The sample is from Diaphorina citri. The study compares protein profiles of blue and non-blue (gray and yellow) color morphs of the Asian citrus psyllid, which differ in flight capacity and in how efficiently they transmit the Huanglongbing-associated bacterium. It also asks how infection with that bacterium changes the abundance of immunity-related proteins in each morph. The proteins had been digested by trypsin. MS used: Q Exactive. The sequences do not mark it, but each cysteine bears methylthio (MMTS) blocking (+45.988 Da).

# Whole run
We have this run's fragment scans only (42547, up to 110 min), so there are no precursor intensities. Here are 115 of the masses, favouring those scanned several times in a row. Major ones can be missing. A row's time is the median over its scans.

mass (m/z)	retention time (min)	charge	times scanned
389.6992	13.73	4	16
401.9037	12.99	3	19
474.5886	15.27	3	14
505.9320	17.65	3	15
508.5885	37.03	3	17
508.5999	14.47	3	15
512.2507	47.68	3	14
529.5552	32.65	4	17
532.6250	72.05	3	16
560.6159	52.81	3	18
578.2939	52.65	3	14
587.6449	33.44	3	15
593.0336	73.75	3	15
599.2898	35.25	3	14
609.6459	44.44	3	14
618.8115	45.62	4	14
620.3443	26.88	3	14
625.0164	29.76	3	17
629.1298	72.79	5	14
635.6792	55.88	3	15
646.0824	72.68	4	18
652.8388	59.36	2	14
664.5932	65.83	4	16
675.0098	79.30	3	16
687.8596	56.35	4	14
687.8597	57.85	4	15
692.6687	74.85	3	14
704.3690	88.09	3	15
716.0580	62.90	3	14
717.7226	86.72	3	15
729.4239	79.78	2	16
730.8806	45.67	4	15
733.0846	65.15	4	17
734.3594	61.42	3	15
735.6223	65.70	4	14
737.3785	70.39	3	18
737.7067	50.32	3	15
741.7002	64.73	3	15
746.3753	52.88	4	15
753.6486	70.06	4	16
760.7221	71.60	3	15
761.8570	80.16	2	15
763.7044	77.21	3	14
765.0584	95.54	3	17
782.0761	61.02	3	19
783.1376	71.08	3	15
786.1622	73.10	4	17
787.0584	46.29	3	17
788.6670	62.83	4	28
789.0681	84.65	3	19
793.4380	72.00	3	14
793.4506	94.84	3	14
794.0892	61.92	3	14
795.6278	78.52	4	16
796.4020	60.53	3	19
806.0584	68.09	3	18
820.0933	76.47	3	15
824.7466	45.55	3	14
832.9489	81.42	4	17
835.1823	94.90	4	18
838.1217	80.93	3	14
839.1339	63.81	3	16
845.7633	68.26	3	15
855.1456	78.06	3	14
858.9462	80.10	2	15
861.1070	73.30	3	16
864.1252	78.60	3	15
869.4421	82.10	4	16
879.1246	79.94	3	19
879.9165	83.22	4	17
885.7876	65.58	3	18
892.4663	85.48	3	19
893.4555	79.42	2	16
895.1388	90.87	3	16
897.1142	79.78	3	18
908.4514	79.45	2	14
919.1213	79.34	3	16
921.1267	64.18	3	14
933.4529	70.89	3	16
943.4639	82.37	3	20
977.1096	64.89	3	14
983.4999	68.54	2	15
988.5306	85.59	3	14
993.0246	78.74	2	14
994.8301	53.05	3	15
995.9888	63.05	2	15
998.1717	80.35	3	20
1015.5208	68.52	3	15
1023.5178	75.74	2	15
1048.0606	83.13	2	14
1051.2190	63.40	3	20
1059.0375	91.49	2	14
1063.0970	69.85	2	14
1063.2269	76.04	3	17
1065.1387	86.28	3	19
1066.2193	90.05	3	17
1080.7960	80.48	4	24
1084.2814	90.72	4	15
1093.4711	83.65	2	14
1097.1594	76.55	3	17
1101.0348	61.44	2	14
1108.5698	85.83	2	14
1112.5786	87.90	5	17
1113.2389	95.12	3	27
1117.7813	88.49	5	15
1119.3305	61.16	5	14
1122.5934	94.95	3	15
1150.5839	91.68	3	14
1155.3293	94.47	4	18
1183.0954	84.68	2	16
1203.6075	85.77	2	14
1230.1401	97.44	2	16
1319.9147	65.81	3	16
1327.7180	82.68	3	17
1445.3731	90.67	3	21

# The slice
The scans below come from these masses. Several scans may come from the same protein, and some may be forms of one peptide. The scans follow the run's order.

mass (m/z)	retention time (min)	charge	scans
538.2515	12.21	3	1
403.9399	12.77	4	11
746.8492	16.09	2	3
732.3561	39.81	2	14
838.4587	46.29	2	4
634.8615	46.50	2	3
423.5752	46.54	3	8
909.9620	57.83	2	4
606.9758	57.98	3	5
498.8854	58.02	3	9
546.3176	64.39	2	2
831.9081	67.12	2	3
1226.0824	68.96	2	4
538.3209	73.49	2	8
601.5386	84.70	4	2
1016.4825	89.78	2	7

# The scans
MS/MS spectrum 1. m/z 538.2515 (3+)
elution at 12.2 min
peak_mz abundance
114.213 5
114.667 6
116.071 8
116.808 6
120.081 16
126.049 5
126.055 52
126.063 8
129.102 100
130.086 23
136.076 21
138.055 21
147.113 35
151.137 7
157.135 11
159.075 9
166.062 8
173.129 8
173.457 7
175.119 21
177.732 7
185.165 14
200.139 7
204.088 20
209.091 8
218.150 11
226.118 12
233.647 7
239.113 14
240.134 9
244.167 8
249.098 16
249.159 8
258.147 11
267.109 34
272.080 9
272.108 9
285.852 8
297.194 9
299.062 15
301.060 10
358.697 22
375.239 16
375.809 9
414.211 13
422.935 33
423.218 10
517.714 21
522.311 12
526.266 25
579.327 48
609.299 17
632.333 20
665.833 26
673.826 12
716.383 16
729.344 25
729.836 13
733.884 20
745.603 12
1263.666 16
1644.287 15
Hits:
* HEEKEDEHGFISR (prob. 0.99)
Protein: Protein lethal(2)essential for life-like isoform X1 (LOC103510703, A0A1S4EDL2)
Annotated peaks:
579.33	y5
267.11	b2
729.34	y12-18^2
358.70	y6^2
175.12	y1
517.71	b8^2
609.30	y10^2
375.24	y3
716.38	y6
120.08	immonium F
249.10	b2-18
239.11	a2
414.21	y7-18^2
729.84	y12-17^2
673.83	y11^2
423.22	y7^2

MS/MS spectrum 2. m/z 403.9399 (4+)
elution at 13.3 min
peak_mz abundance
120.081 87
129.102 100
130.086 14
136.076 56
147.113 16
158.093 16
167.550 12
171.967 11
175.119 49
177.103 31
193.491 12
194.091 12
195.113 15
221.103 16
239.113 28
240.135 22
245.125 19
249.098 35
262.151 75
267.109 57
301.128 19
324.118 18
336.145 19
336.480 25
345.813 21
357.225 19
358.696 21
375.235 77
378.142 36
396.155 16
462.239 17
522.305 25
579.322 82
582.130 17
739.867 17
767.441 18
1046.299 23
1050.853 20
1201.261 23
Same neutral mass as scan 1, at another charge. The peaks in common include scan 1's b2, y1, y3, y5 and y6^2.
Hits:
* HEEKEDEHGFISR (prob. 0.99)
Protein: Protein lethal(2)essential for life-like isoform X1 (LOC103510703, A0A1S4EDL2)
Annotated peaks:
120.08	immonium F
579.32	y5
375.24	y3
262.15	y2
267.11	b2
175.12	y1
378.14	b3-18
249.10	b2-18
239.11	a2
522.31	y4
358.70	y6^2
357.23	y3-18
245.13	y2-17
158.09	y1-17
396.16	b3

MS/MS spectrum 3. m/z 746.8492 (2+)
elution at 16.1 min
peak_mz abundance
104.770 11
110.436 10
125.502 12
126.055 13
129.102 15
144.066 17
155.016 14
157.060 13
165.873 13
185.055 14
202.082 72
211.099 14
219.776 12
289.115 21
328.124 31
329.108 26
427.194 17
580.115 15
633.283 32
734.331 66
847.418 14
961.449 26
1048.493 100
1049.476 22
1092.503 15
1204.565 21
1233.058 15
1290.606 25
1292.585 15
Hits:
* SNSGVSNITNEENK (prob. 0.99)
Protein: Protein lethal(2)essential for life-like isoform X1 (LOC103510703, A0A1S4EDL2)
Annotated peaks:
1048.49	y9
202.08	b2
734.33	y6
633.28	y5
328.12	b4-18
961.45	y8
329.11	b4-17
1204.57	y11
289.12	b3
427.19	b5-18
129.10	y1-18
847.42	y7
185.06	b2-17

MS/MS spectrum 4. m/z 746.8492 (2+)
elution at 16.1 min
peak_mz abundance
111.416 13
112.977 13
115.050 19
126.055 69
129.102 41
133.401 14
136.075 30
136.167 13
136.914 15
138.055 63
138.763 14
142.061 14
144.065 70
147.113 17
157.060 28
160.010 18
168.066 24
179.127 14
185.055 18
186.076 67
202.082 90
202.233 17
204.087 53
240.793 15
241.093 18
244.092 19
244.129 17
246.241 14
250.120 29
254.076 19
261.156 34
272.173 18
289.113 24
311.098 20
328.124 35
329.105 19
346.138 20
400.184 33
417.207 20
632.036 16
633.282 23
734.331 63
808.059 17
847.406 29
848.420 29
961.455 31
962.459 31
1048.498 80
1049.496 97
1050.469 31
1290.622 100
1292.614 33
Same precursor as scan 3 and at about the same time. The peaks in common include scan 3's b2, b3, y5, y6, y7, y8 and y9.
Hits:
* SNSGVSNITNEENK (prob. 0.99)
Protein: Protein lethal(2)essential for life-like isoform X1 (LOC103510703, A0A1S4EDL2)
Annotated peaks:
1049.50	y9 13C
202.08	b2
1048.50	y9
734.33	y6
129.10	y1-18
328.12	b4-18
261.16	y2
962.46	y8 13C
961.46	y8
847.41	y7
289.11	b3
633.28	y5
346.14	b4
329.11	b4-17
185.06	b2-17
147.11	y1
244.13	y2-17

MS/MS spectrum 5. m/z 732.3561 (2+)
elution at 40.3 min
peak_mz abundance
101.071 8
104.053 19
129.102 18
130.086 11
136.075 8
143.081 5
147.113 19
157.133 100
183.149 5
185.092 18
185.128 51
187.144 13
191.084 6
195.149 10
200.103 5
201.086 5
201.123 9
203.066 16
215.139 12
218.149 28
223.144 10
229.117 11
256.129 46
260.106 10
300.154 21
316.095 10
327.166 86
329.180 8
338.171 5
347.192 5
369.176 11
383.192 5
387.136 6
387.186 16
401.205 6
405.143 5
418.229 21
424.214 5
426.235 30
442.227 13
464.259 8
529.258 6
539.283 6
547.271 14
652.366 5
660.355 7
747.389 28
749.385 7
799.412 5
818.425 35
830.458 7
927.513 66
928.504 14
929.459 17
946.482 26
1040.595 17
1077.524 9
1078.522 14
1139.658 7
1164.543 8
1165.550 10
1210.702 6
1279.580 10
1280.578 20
Hits: none found

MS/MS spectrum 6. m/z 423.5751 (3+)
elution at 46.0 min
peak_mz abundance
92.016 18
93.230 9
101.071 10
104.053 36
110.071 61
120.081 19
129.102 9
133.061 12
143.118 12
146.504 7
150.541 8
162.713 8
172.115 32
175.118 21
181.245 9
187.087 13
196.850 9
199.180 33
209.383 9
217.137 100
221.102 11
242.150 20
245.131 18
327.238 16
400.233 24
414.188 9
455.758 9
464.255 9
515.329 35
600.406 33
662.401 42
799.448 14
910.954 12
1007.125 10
Hits:
* LLDQHFGLGLR (prob. 0.99)
Protein: Protein lethal(2)essential for life-like isoform X1 (LOC103510703, A0A1S4EDL2)
Annotated peaks:
110.07	immonium H
662.40	y6
515.33	y5
199.18	a2
400.23	y7^2
175.12	y1
120.08	immonium F
799.45	y7
101.07	immonium Q
464.26	y8^2

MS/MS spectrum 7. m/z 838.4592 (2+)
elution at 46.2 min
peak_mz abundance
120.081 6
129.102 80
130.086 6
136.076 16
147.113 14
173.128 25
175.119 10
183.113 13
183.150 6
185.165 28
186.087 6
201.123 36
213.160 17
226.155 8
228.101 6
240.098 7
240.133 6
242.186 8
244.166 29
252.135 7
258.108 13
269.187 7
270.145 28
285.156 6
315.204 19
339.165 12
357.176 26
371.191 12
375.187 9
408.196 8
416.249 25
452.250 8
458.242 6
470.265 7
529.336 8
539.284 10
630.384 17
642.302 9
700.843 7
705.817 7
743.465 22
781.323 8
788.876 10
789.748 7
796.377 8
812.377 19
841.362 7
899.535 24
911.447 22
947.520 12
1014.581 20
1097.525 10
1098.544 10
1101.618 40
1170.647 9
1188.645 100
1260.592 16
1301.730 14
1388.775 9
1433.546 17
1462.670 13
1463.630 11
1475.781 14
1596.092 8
Hits:
* VTSSLSSDGVLTITAPK (prob. 0.99)
Protein: Protein lethal(2)essential for life-like isoform X1 (LOC103510703, A0A1S4EDL2)
Annotated peaks:
1188.65	y12
129.10	y1-18
1101.62	y11
201.12	b2
244.17	y2
185.17	int(VL-28)
270.15	b3-18
357.18	b4-18
173.13	a2
416.25	y4
743.47	y7
1014.58	y10
315.20	y3
213.16	int(VL)
630.38	y6
147.11	y1
1475.78	y15
1301.73	y13
183.11	b2-18
1170.65	y12-18
375.19	b4
1388.78	y14
226.16	y2-18
529.34	y5
470.27	b5-18
130.09	y1-17

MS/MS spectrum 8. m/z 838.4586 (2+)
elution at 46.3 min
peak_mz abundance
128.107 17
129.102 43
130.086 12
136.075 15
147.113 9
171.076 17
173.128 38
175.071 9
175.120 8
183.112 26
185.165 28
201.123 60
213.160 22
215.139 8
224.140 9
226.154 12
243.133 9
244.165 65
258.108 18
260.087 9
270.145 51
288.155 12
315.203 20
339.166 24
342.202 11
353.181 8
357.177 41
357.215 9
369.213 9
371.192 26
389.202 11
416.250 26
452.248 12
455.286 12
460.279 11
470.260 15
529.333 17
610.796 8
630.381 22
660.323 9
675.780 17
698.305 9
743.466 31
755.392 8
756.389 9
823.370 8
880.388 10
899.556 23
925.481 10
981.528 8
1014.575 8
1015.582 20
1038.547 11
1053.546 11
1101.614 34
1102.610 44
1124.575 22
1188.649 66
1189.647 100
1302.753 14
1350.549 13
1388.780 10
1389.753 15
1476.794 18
The same precursor as scan 7 and at about the same time. The peaks in common include scan 7's y3, y4, y5, y6, y7, y10, y11 and y12.
Hits:
* VTSSLSSDGVLTITAPK (prob. 0.99)
Protein: Protein lethal(2)essential for life-like isoform X1 (LOC103510703, A0A1S4EDL2)
Annotated peaks:
1188.65	y12
244.17	y2
201.12	b2
270.15	b3-18
1102.61	y11 13C
129.10	y1-18
357.18	b4-18
173.13	a2
1101.61	y11
743.47	y7
185.17	int(VL-28)
416.25	y4
183.11	b2-18
899.56	y9
630.38	y6
213.16	int(VL)
315.20	y3
529.33	y5
470.26	b5-18
226.15	y2-18
130.09	y1-17
288.16	b3
389.20	int(TSSL)
147.11	y1
260.09	int(SDG)
175.07	int(SS)
215.14	int(LT)
1014.58	y10

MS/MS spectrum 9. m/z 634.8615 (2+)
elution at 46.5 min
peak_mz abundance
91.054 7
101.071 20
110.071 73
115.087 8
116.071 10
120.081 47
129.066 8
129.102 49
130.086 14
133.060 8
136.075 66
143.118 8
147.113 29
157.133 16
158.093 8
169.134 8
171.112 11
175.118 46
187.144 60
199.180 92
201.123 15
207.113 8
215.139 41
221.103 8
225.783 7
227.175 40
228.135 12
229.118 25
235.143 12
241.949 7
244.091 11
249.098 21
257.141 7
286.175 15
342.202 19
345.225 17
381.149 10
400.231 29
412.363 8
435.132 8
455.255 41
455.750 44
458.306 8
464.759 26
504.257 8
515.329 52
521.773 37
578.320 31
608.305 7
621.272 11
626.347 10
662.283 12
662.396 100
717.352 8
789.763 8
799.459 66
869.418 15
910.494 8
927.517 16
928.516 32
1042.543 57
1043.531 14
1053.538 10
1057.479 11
The same neutral mass as scan 6, at another charge and at about the same time. The peaks in common include that scan's y1, y5, y6, y7 and y7^2.
Hits:
* LLDQHFGLGLR (prob. 0.99)
Protein: Protein lethal(2)essential for life-like isoform X1 (LOC103510703, A0A1S4EDL2)
Annotated peaks:
662.40	y6
199.18	a2
110.07	immonium H
799.46	y7
1042.54	y9
515.33	y5
120.08	immonium F
175.12	y1
455.75	y8-17^2
227.18	b2
521.77	y9^2
578.32	y10^2
400.23	y7^2
229.12	int(LD)
101.07	immonium Q
342.20	b3
345.23	y3
927.52	y8
201.12	int(LD-28)
228.14	int(GLG)
244.09	int(DQ)
171.11	int(GL)
381.15	int(DQH)
626.35	precursor-17^2
910.49	y8-17
158.09	y1-17
458.31	y4
143.12	int(GL-28)

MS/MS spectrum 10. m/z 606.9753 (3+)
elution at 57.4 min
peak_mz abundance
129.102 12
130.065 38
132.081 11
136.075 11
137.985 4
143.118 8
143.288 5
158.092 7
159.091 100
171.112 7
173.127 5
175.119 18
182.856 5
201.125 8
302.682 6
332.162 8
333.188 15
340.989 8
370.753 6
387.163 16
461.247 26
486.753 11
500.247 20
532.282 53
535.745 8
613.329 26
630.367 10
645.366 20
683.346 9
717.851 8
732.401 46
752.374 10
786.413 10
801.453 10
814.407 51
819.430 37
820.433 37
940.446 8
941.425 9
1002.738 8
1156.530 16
Hits:
* RDDLLSNWSSLAQSAR (prob. 0.99)
Protein: Protein lethal(2)essential for life-like isoform X1 (LOC103510703, A0A1S4EDL2)
Annotated peaks:
159.09	immonium W
532.28	y5
814.41	b7
732.40	y7
820.43	y8 13C
819.43	y8
461.25	y4
613.33	b5
645.37	y6
500.25	b4
175.12	y1
387.16	b3
1156.53	b10-18
333.19	y3
786.41	a7
535.75	b9-17^2
201.13	int(LS)
158.09	y1-17
173.13	int(LS-28)

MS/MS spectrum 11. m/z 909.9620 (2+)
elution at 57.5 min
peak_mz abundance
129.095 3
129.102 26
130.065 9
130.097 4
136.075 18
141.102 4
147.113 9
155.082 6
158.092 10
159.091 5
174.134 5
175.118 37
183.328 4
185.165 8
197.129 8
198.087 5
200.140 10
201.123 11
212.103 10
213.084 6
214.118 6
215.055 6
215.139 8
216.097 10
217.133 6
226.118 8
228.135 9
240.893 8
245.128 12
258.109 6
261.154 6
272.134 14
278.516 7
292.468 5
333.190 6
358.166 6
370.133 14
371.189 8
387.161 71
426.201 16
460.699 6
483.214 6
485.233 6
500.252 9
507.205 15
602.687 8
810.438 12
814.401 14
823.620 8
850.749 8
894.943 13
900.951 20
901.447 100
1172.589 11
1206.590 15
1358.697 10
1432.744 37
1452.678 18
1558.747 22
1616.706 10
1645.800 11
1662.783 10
The same neutral mass as scan 10, in a different charge state and at about the same time. Recurring here: scan 10's b3, b4, b7, y1 and y3.
Hits:
* RDDLLSNWSSLAQSAR (prob. 0.99)
Protein: Protein lethal(2)essential for life-like isoform X1 (LOC103510703, A0A1S4EDL2)
Annotated peaks:
901.45	precursor-17^2
387.16	b3
175.12	y1
1432.74	y13
900.95	precursor-18^2
1206.59	y11
814.40	b7
272.13	b2
370.13	b3-17
201.12	int(LS)
1645.80	y15-17
1358.70	b12
1662.78	y15
158.09	y1-17
216.10	int(QS)
500.25	b4
483.21	b4-17
333.19	y3
159.09	immonium W
198.09	int(QS-18)

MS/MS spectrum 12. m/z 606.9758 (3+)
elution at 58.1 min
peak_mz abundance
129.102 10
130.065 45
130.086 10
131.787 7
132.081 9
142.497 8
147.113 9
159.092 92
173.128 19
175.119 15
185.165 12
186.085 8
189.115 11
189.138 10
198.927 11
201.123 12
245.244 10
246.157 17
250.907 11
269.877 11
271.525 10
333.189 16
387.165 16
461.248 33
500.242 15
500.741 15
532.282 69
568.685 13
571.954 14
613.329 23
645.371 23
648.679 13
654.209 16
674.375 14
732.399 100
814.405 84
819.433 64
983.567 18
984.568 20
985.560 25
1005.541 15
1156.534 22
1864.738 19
The same precursor as scan 10. Shared peaks include that scan's b7, y1, y3, y4, y5, y6, y7 and y8.
Hits:
* RDDLLSNWSSLAQSAR (prob. 0.99)
Protein: Protein lethal(2)essential for life-like isoform X1 (LOC103510703, A0A1S4EDL2)
Annotated peaks:
732.40	y7
159.09	immonium W
814.41	b7
532.28	y5
819.43	y8
461.25	y4
645.37	y6
613.33	b5
1156.53	b10-18
173.13	int(LS-28)
246.16	y2
333.19	y3
387.17	b3
500.74	b8^2
175.12	y1
500.24	b4
201.12	int(LS)

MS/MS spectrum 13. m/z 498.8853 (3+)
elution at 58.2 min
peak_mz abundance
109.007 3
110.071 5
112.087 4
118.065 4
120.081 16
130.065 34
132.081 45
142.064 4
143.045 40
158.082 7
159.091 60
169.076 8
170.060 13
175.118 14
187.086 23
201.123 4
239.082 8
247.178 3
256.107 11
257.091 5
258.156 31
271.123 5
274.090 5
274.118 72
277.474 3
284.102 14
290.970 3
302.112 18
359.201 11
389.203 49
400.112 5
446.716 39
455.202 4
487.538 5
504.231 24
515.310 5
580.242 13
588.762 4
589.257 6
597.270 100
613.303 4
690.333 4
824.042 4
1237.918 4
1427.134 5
Hits:
* DWWDDFDRPSR (prob. 0.99)
Protein: Protein lethal(2)essential for life-like isoform X1 (LOC103510703, A0A1S4EDL2)
Annotated peaks:
597.27	y9^2
274.12	a2
159.09	immonium W
389.20	y6^2
446.72	y7^2
258.16	y4^2
504.23	y8^2
302.11	b2
120.08	immonium F
175.12	y1
284.10	b2-18
359.20	y3
515.31	y4
588.76	y9-17^2
112.09	immonium R-17
613.30	y5-17

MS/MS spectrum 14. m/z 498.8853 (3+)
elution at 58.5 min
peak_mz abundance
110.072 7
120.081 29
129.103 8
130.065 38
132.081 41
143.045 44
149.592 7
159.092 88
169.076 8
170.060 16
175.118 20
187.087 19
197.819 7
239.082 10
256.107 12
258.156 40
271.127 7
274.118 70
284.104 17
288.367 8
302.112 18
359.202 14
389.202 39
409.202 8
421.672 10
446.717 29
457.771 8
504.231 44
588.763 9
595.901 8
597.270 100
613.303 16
The same precursor as scan 13 and at about the same time. The peaks in common include scan 13's b2, y1, y3, y4^2, y6^2, y7^2, y8^2 and y9^2.
Hits:
* DWWDDFDRPSR (prob. 0.99)
Protein: Protein lethal(2)essential for life-like isoform X1 (LOC103510703, A0A1S4EDL2)
Annotated peaks:
597.27	y9^2
159.09	immonium W
274.12	a2
504.23	y8^2
258.16	y4^2
389.20	y6^2
120.08	immonium F
446.72	y7^2
175.12	y1
302.11	b2
284.10	b2-18
613.30	y5-17
359.20	y3
588.76	y9-17^2

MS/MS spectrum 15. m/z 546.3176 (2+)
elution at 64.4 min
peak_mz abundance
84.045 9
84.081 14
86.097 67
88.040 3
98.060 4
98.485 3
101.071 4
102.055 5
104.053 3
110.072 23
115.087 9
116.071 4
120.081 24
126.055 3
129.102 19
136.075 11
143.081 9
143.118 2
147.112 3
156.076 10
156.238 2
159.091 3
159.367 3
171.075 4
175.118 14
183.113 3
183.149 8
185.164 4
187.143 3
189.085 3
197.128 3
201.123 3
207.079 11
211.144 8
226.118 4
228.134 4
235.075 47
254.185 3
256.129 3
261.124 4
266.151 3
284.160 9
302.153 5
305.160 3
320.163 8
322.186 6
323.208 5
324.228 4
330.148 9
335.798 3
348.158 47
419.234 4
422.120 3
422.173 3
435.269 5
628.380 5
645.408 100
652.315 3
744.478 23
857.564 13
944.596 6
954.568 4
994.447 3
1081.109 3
Hits:
* M(+15.99)SLVPLLFR (prob. 0.99)
Protein: Protein lethal(2)essential for life-like isoform X1 (LOC103510703, A0A1S4EDL2)
Annotated peaks:
645.41	y5
86.10	immonium L/I
235.08	b2
348.16	b3
120.08	immonium F
744.48	y6
175.12	y1
857.56	y7
207.08	a2
284.16	b3-64
330.15	b3-18
183.15	int(PL-28)
211.14	int(PL)
320.16	a3
322.19	y2
944.60	y8
323.21	y5^2
435.27	y3
628.38	y5-17
171.08	b2-64
324.23	int(PLL)
201.12	int(SL)
104.05	immonium M
183.11	int(SL-18)
197.13	int(VP)
305.16	y2-17

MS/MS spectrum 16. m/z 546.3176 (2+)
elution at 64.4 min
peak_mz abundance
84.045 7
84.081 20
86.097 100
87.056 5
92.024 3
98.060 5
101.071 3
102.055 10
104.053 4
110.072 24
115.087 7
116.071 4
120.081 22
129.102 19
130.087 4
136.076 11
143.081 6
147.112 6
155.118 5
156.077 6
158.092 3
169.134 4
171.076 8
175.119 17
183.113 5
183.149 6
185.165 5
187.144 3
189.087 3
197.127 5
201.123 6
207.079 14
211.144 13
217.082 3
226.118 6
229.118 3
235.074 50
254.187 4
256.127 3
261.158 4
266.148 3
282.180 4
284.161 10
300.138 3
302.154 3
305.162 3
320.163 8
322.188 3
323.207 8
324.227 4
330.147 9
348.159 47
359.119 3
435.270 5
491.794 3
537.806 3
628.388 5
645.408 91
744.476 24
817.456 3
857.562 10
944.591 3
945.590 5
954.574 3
Same precursor as scan 15 and at about the same time. Recurring here: that scan's y1, y2, y3, y5, y5^2, y6, y7 and y8.
Hits:
* M(+15.99)SLVPLLFR (prob. 0.99)
Protein: Protein lethal(2)essential for life-like isoform X1 (LOC103510703, A0A1S4EDL2)
Annotated peaks:
86.10	immonium L/I
645.41	y5
235.07	b2
348.16	b3
744.48	y6
120.08	immonium F
175.12	y1
207.08	a2
211.14	int(PL)
284.16	b3-64
857.56	y7
330.15	b3-18
171.08	b2-64
323.21	y5^2
320.16	a3
183.15	int(PL-28)
201.12	int(SL)
435.27	y3
183.11	int(SL-18)
197.13	int(VP)
169.13	int(VP-28)
261.16	int(LF)
324.23	int(PLL)
104.05	immonium M
158.09	y1-17
305.16	y2-17
537.81	precursor-17^2
322.19	y2
944.59	y8

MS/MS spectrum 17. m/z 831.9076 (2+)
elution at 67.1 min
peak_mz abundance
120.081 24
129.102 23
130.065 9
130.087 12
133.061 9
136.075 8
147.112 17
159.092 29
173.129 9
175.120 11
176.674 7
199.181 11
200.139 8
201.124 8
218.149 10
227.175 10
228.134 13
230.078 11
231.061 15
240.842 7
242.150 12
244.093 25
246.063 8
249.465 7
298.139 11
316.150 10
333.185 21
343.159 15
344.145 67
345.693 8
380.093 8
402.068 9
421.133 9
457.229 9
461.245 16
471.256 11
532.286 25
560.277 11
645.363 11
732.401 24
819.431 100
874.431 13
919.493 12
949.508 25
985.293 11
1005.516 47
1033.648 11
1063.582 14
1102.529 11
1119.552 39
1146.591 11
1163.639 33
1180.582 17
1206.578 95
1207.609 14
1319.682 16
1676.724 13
Against scan 10, the neutral mass is about 156.10 Da lighter. Shared peaks include that scan's y1, y3, y4, y5, y6, y7 and y8. Shifted by that mass: scan 10's b3 to 231.06 (b2 here), b4 to 344.15 (b3 here), b5 to 457.23 (b4 here).
Hits:
* DDLLSNWSSLAQSAR (prob. 0.99)
Protein: Protein lethal(2)essential for life-like isoform X1 (LOC103510703, A0A1S4EDL2)
Annotated peaks:
819.43	y8
1206.58	y11
344.15	b3
1005.52	y9
1119.55	y10
159.09	immonium W
532.29	y5
732.40	y7
333.19	y3
461.25	y4
1319.68	y12
231.06	b2
199.18	int(LL-28)
175.12	y1
1102.53	y10-17
560.28	y10^2
645.36	y6
316.15	a3
227.18	int(LL)
173.13	int(LS-28)
457.23	b4
201.12	int(LS)

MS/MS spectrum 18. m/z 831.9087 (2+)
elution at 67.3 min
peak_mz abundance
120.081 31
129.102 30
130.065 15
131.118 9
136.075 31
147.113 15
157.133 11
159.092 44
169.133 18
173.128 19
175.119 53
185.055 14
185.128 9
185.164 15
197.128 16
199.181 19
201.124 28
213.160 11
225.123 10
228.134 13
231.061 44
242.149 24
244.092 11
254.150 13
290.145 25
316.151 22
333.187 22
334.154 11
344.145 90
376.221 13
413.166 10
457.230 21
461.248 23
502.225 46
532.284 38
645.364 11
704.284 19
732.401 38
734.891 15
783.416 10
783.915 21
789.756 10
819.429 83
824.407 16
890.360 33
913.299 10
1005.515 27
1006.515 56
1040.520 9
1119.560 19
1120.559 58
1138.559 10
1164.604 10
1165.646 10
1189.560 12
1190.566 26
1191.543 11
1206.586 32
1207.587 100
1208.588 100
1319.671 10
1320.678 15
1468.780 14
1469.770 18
Same precursor as scan 17 and at about the same time. Recurring here: that scan's y5, y6, y7, y8, y9, y10, y11 and y12.
Hits:
* DDLLSNWSSLAQSAR (prob. 0.99)
Protein: Protein lethal(2)essential for life-like isoform X1 (LOC103510703, A0A1S4EDL2)
Annotated peaks:
344.15	b3
819.43	y8
175.12	y1
231.06	b2
159.09	immonium W
732.40	y7
532.28	y5
1206.59	y11
1005.52	y9
461.25	y4
316.15	a3
333.19	y3
457.23	b4
1119.56	y10
1320.68	y12 13C
1189.56	y11-17
645.36	y6
1319.67	y12

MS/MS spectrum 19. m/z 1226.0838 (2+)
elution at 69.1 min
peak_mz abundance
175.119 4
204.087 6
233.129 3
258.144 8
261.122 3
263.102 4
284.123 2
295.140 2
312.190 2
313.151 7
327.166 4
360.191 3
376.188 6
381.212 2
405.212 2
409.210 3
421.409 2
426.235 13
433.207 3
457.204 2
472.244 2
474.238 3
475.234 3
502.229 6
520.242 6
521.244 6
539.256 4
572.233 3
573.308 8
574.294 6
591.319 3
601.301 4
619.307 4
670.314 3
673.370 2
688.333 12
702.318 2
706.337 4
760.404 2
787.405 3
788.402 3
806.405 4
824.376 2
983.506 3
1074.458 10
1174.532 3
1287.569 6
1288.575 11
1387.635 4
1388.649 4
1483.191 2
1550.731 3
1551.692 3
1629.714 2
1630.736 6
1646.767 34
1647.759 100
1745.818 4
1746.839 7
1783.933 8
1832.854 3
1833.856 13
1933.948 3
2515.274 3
Hits: no reliable match

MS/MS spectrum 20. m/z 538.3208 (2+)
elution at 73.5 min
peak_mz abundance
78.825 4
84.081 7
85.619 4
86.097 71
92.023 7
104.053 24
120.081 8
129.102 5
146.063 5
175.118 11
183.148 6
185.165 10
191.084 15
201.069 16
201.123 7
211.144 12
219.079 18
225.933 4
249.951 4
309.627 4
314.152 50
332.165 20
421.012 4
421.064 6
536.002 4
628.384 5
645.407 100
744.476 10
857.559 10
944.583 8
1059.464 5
Compared with scan 15, the neutral mass is about 15.99 Da lighter. Shared peaks include that scan's y1, y5, y6, y7 and y8. Shifted by that mass: that scan's b2 to 219.08, b3 to 332.17.
Hits:
* MSLVPLLFR (prob. 0.99)
Protein: Protein lethal(2)essential for life-like isoform X1 (LOC103510703, A0A1S4EDL2)
Annotated peaks:
645.41	y5
86.10	immonium L/I
314.15	b3-18
104.05	immonium M
332.17	b3
219.08	b2
201.07	b2-18
191.08	a2
211.14	int(PL)
175.12	y1
744.48	y6
857.56	y7
944.58	y8
120.08	immonium F
201.12	int(SL)
183.15	int(PL-28)
628.38	y5-17

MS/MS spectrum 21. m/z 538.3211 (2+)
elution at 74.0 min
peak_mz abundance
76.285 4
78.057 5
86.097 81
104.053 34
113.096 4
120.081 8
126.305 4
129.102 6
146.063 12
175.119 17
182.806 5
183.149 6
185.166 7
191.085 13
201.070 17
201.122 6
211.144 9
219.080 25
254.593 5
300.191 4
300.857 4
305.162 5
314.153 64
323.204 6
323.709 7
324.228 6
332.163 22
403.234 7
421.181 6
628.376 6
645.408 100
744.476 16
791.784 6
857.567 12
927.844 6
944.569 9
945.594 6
The same precursor as scan 20. Recurring here: scan 20's b2, b3, y1, y5, y6 and y7.
Hits:
* MSLVPLLFR (prob. 0.99)
Protein: Protein lethal(2)essential for life-like isoform X1 (LOC103510703, A0A1S4EDL2)
Annotated peaks:
645.41	y5
86.10	immonium L/I
314.15	b3-18
104.05	immonium M
219.08	b2
332.16	b3
175.12	y1
201.07	b2-18
744.48	y6
191.09	a2
857.57	y7
211.14	int(PL)
120.08	immonium F
323.20	y5^2
201.12	int(SL)
324.23	int(PLL)
628.38	y5-17
183.15	int(PL-28)
305.16	y2-17
300.19	int(SLV)

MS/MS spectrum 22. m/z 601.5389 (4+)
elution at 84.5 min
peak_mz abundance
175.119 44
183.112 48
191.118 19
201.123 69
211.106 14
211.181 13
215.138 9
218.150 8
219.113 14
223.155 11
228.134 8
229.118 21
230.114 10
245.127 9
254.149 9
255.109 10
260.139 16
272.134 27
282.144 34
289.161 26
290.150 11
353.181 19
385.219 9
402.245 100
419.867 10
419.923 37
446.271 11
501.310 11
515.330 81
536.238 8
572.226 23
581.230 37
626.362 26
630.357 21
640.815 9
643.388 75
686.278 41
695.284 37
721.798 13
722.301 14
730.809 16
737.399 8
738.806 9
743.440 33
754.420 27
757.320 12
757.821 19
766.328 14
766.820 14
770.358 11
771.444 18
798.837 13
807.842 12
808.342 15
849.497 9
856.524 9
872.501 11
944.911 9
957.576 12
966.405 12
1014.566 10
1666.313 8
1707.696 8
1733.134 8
Hits: none found

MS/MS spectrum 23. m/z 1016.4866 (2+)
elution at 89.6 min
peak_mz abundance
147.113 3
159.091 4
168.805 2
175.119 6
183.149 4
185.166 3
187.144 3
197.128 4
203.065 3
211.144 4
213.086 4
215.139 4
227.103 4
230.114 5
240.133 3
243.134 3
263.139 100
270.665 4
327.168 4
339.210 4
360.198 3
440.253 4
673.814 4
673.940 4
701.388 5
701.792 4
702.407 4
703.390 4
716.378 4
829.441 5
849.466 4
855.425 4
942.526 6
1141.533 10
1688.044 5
Hits: unidentified

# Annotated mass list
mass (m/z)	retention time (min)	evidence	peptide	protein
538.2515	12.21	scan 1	HEEKEDEHGFISR	Protein lethal(2)essential for life-like isoform X1 (A0A1S4EDL2)
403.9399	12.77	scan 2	HEEKEDEHGFISR	Protein lethal(2)essential for life-like isoform X1 (A0A1S4EDL2)
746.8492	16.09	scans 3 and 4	SNSGVSNITNEENK	Protein lethal(2)essential for life-like isoform X1 (A0A1S4EDL2)
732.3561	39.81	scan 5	unknown	-
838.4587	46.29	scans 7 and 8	VTSSLSSDGVLTITAPK	Protein lethal(2)essential for life-like isoform X1 (A0A1S4EDL2)
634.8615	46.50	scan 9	LLDQHFGLGLR	Protein lethal(2)essential for life-like isoform X1 (A0A1S4EDL2)
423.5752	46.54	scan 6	LLDQHFGLGLR	Protein lethal(2)essential for life-like isoform X1 (A0A1S4EDL2)
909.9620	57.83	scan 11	RDDLLSNWSSLAQSAR	Protein lethal(2)essential for life-like isoform X1 (A0A1S4EDL2)
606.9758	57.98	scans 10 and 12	RDDLLSNWSSLAQSAR	Protein lethal(2)essential for life-like isoform X1 (A0A1S4EDL2)
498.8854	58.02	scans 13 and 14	DWWDDFDRPSR	Protein lethal(2)essential for life-like isoform X1 (A0A1S4EDL2)
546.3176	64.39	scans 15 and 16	M(+15.99)SLVPLLFR	Protein lethal(2)essential for life-like isoform X1 (A0A1S4EDL2)
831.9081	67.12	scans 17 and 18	DDLLSNWSSLAQSAR	Protein lethal(2)essential for life-like isoform X1 (A0A1S4EDL2)
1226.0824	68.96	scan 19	unknown	-
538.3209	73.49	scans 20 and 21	MSLVPLLFR	Protein lethal(2)essential for life-like isoform X1 (A0A1S4EDL2)
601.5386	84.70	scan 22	unknown	-
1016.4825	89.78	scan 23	unknown	-

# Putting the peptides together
- Scans 1, 2, 3, 4, 6, 7, 8, 9, 10, 11, 12, 13, 14, 15, 16, 17, 18, 20 and 21: 8 peptides of Protein lethal(2)essential for life-like isoform X1 (LOC103510703, A0A1S4EDL2). These scans cover residues 12-58, 74-87, 117-129 and 146-162 of its 179 residues.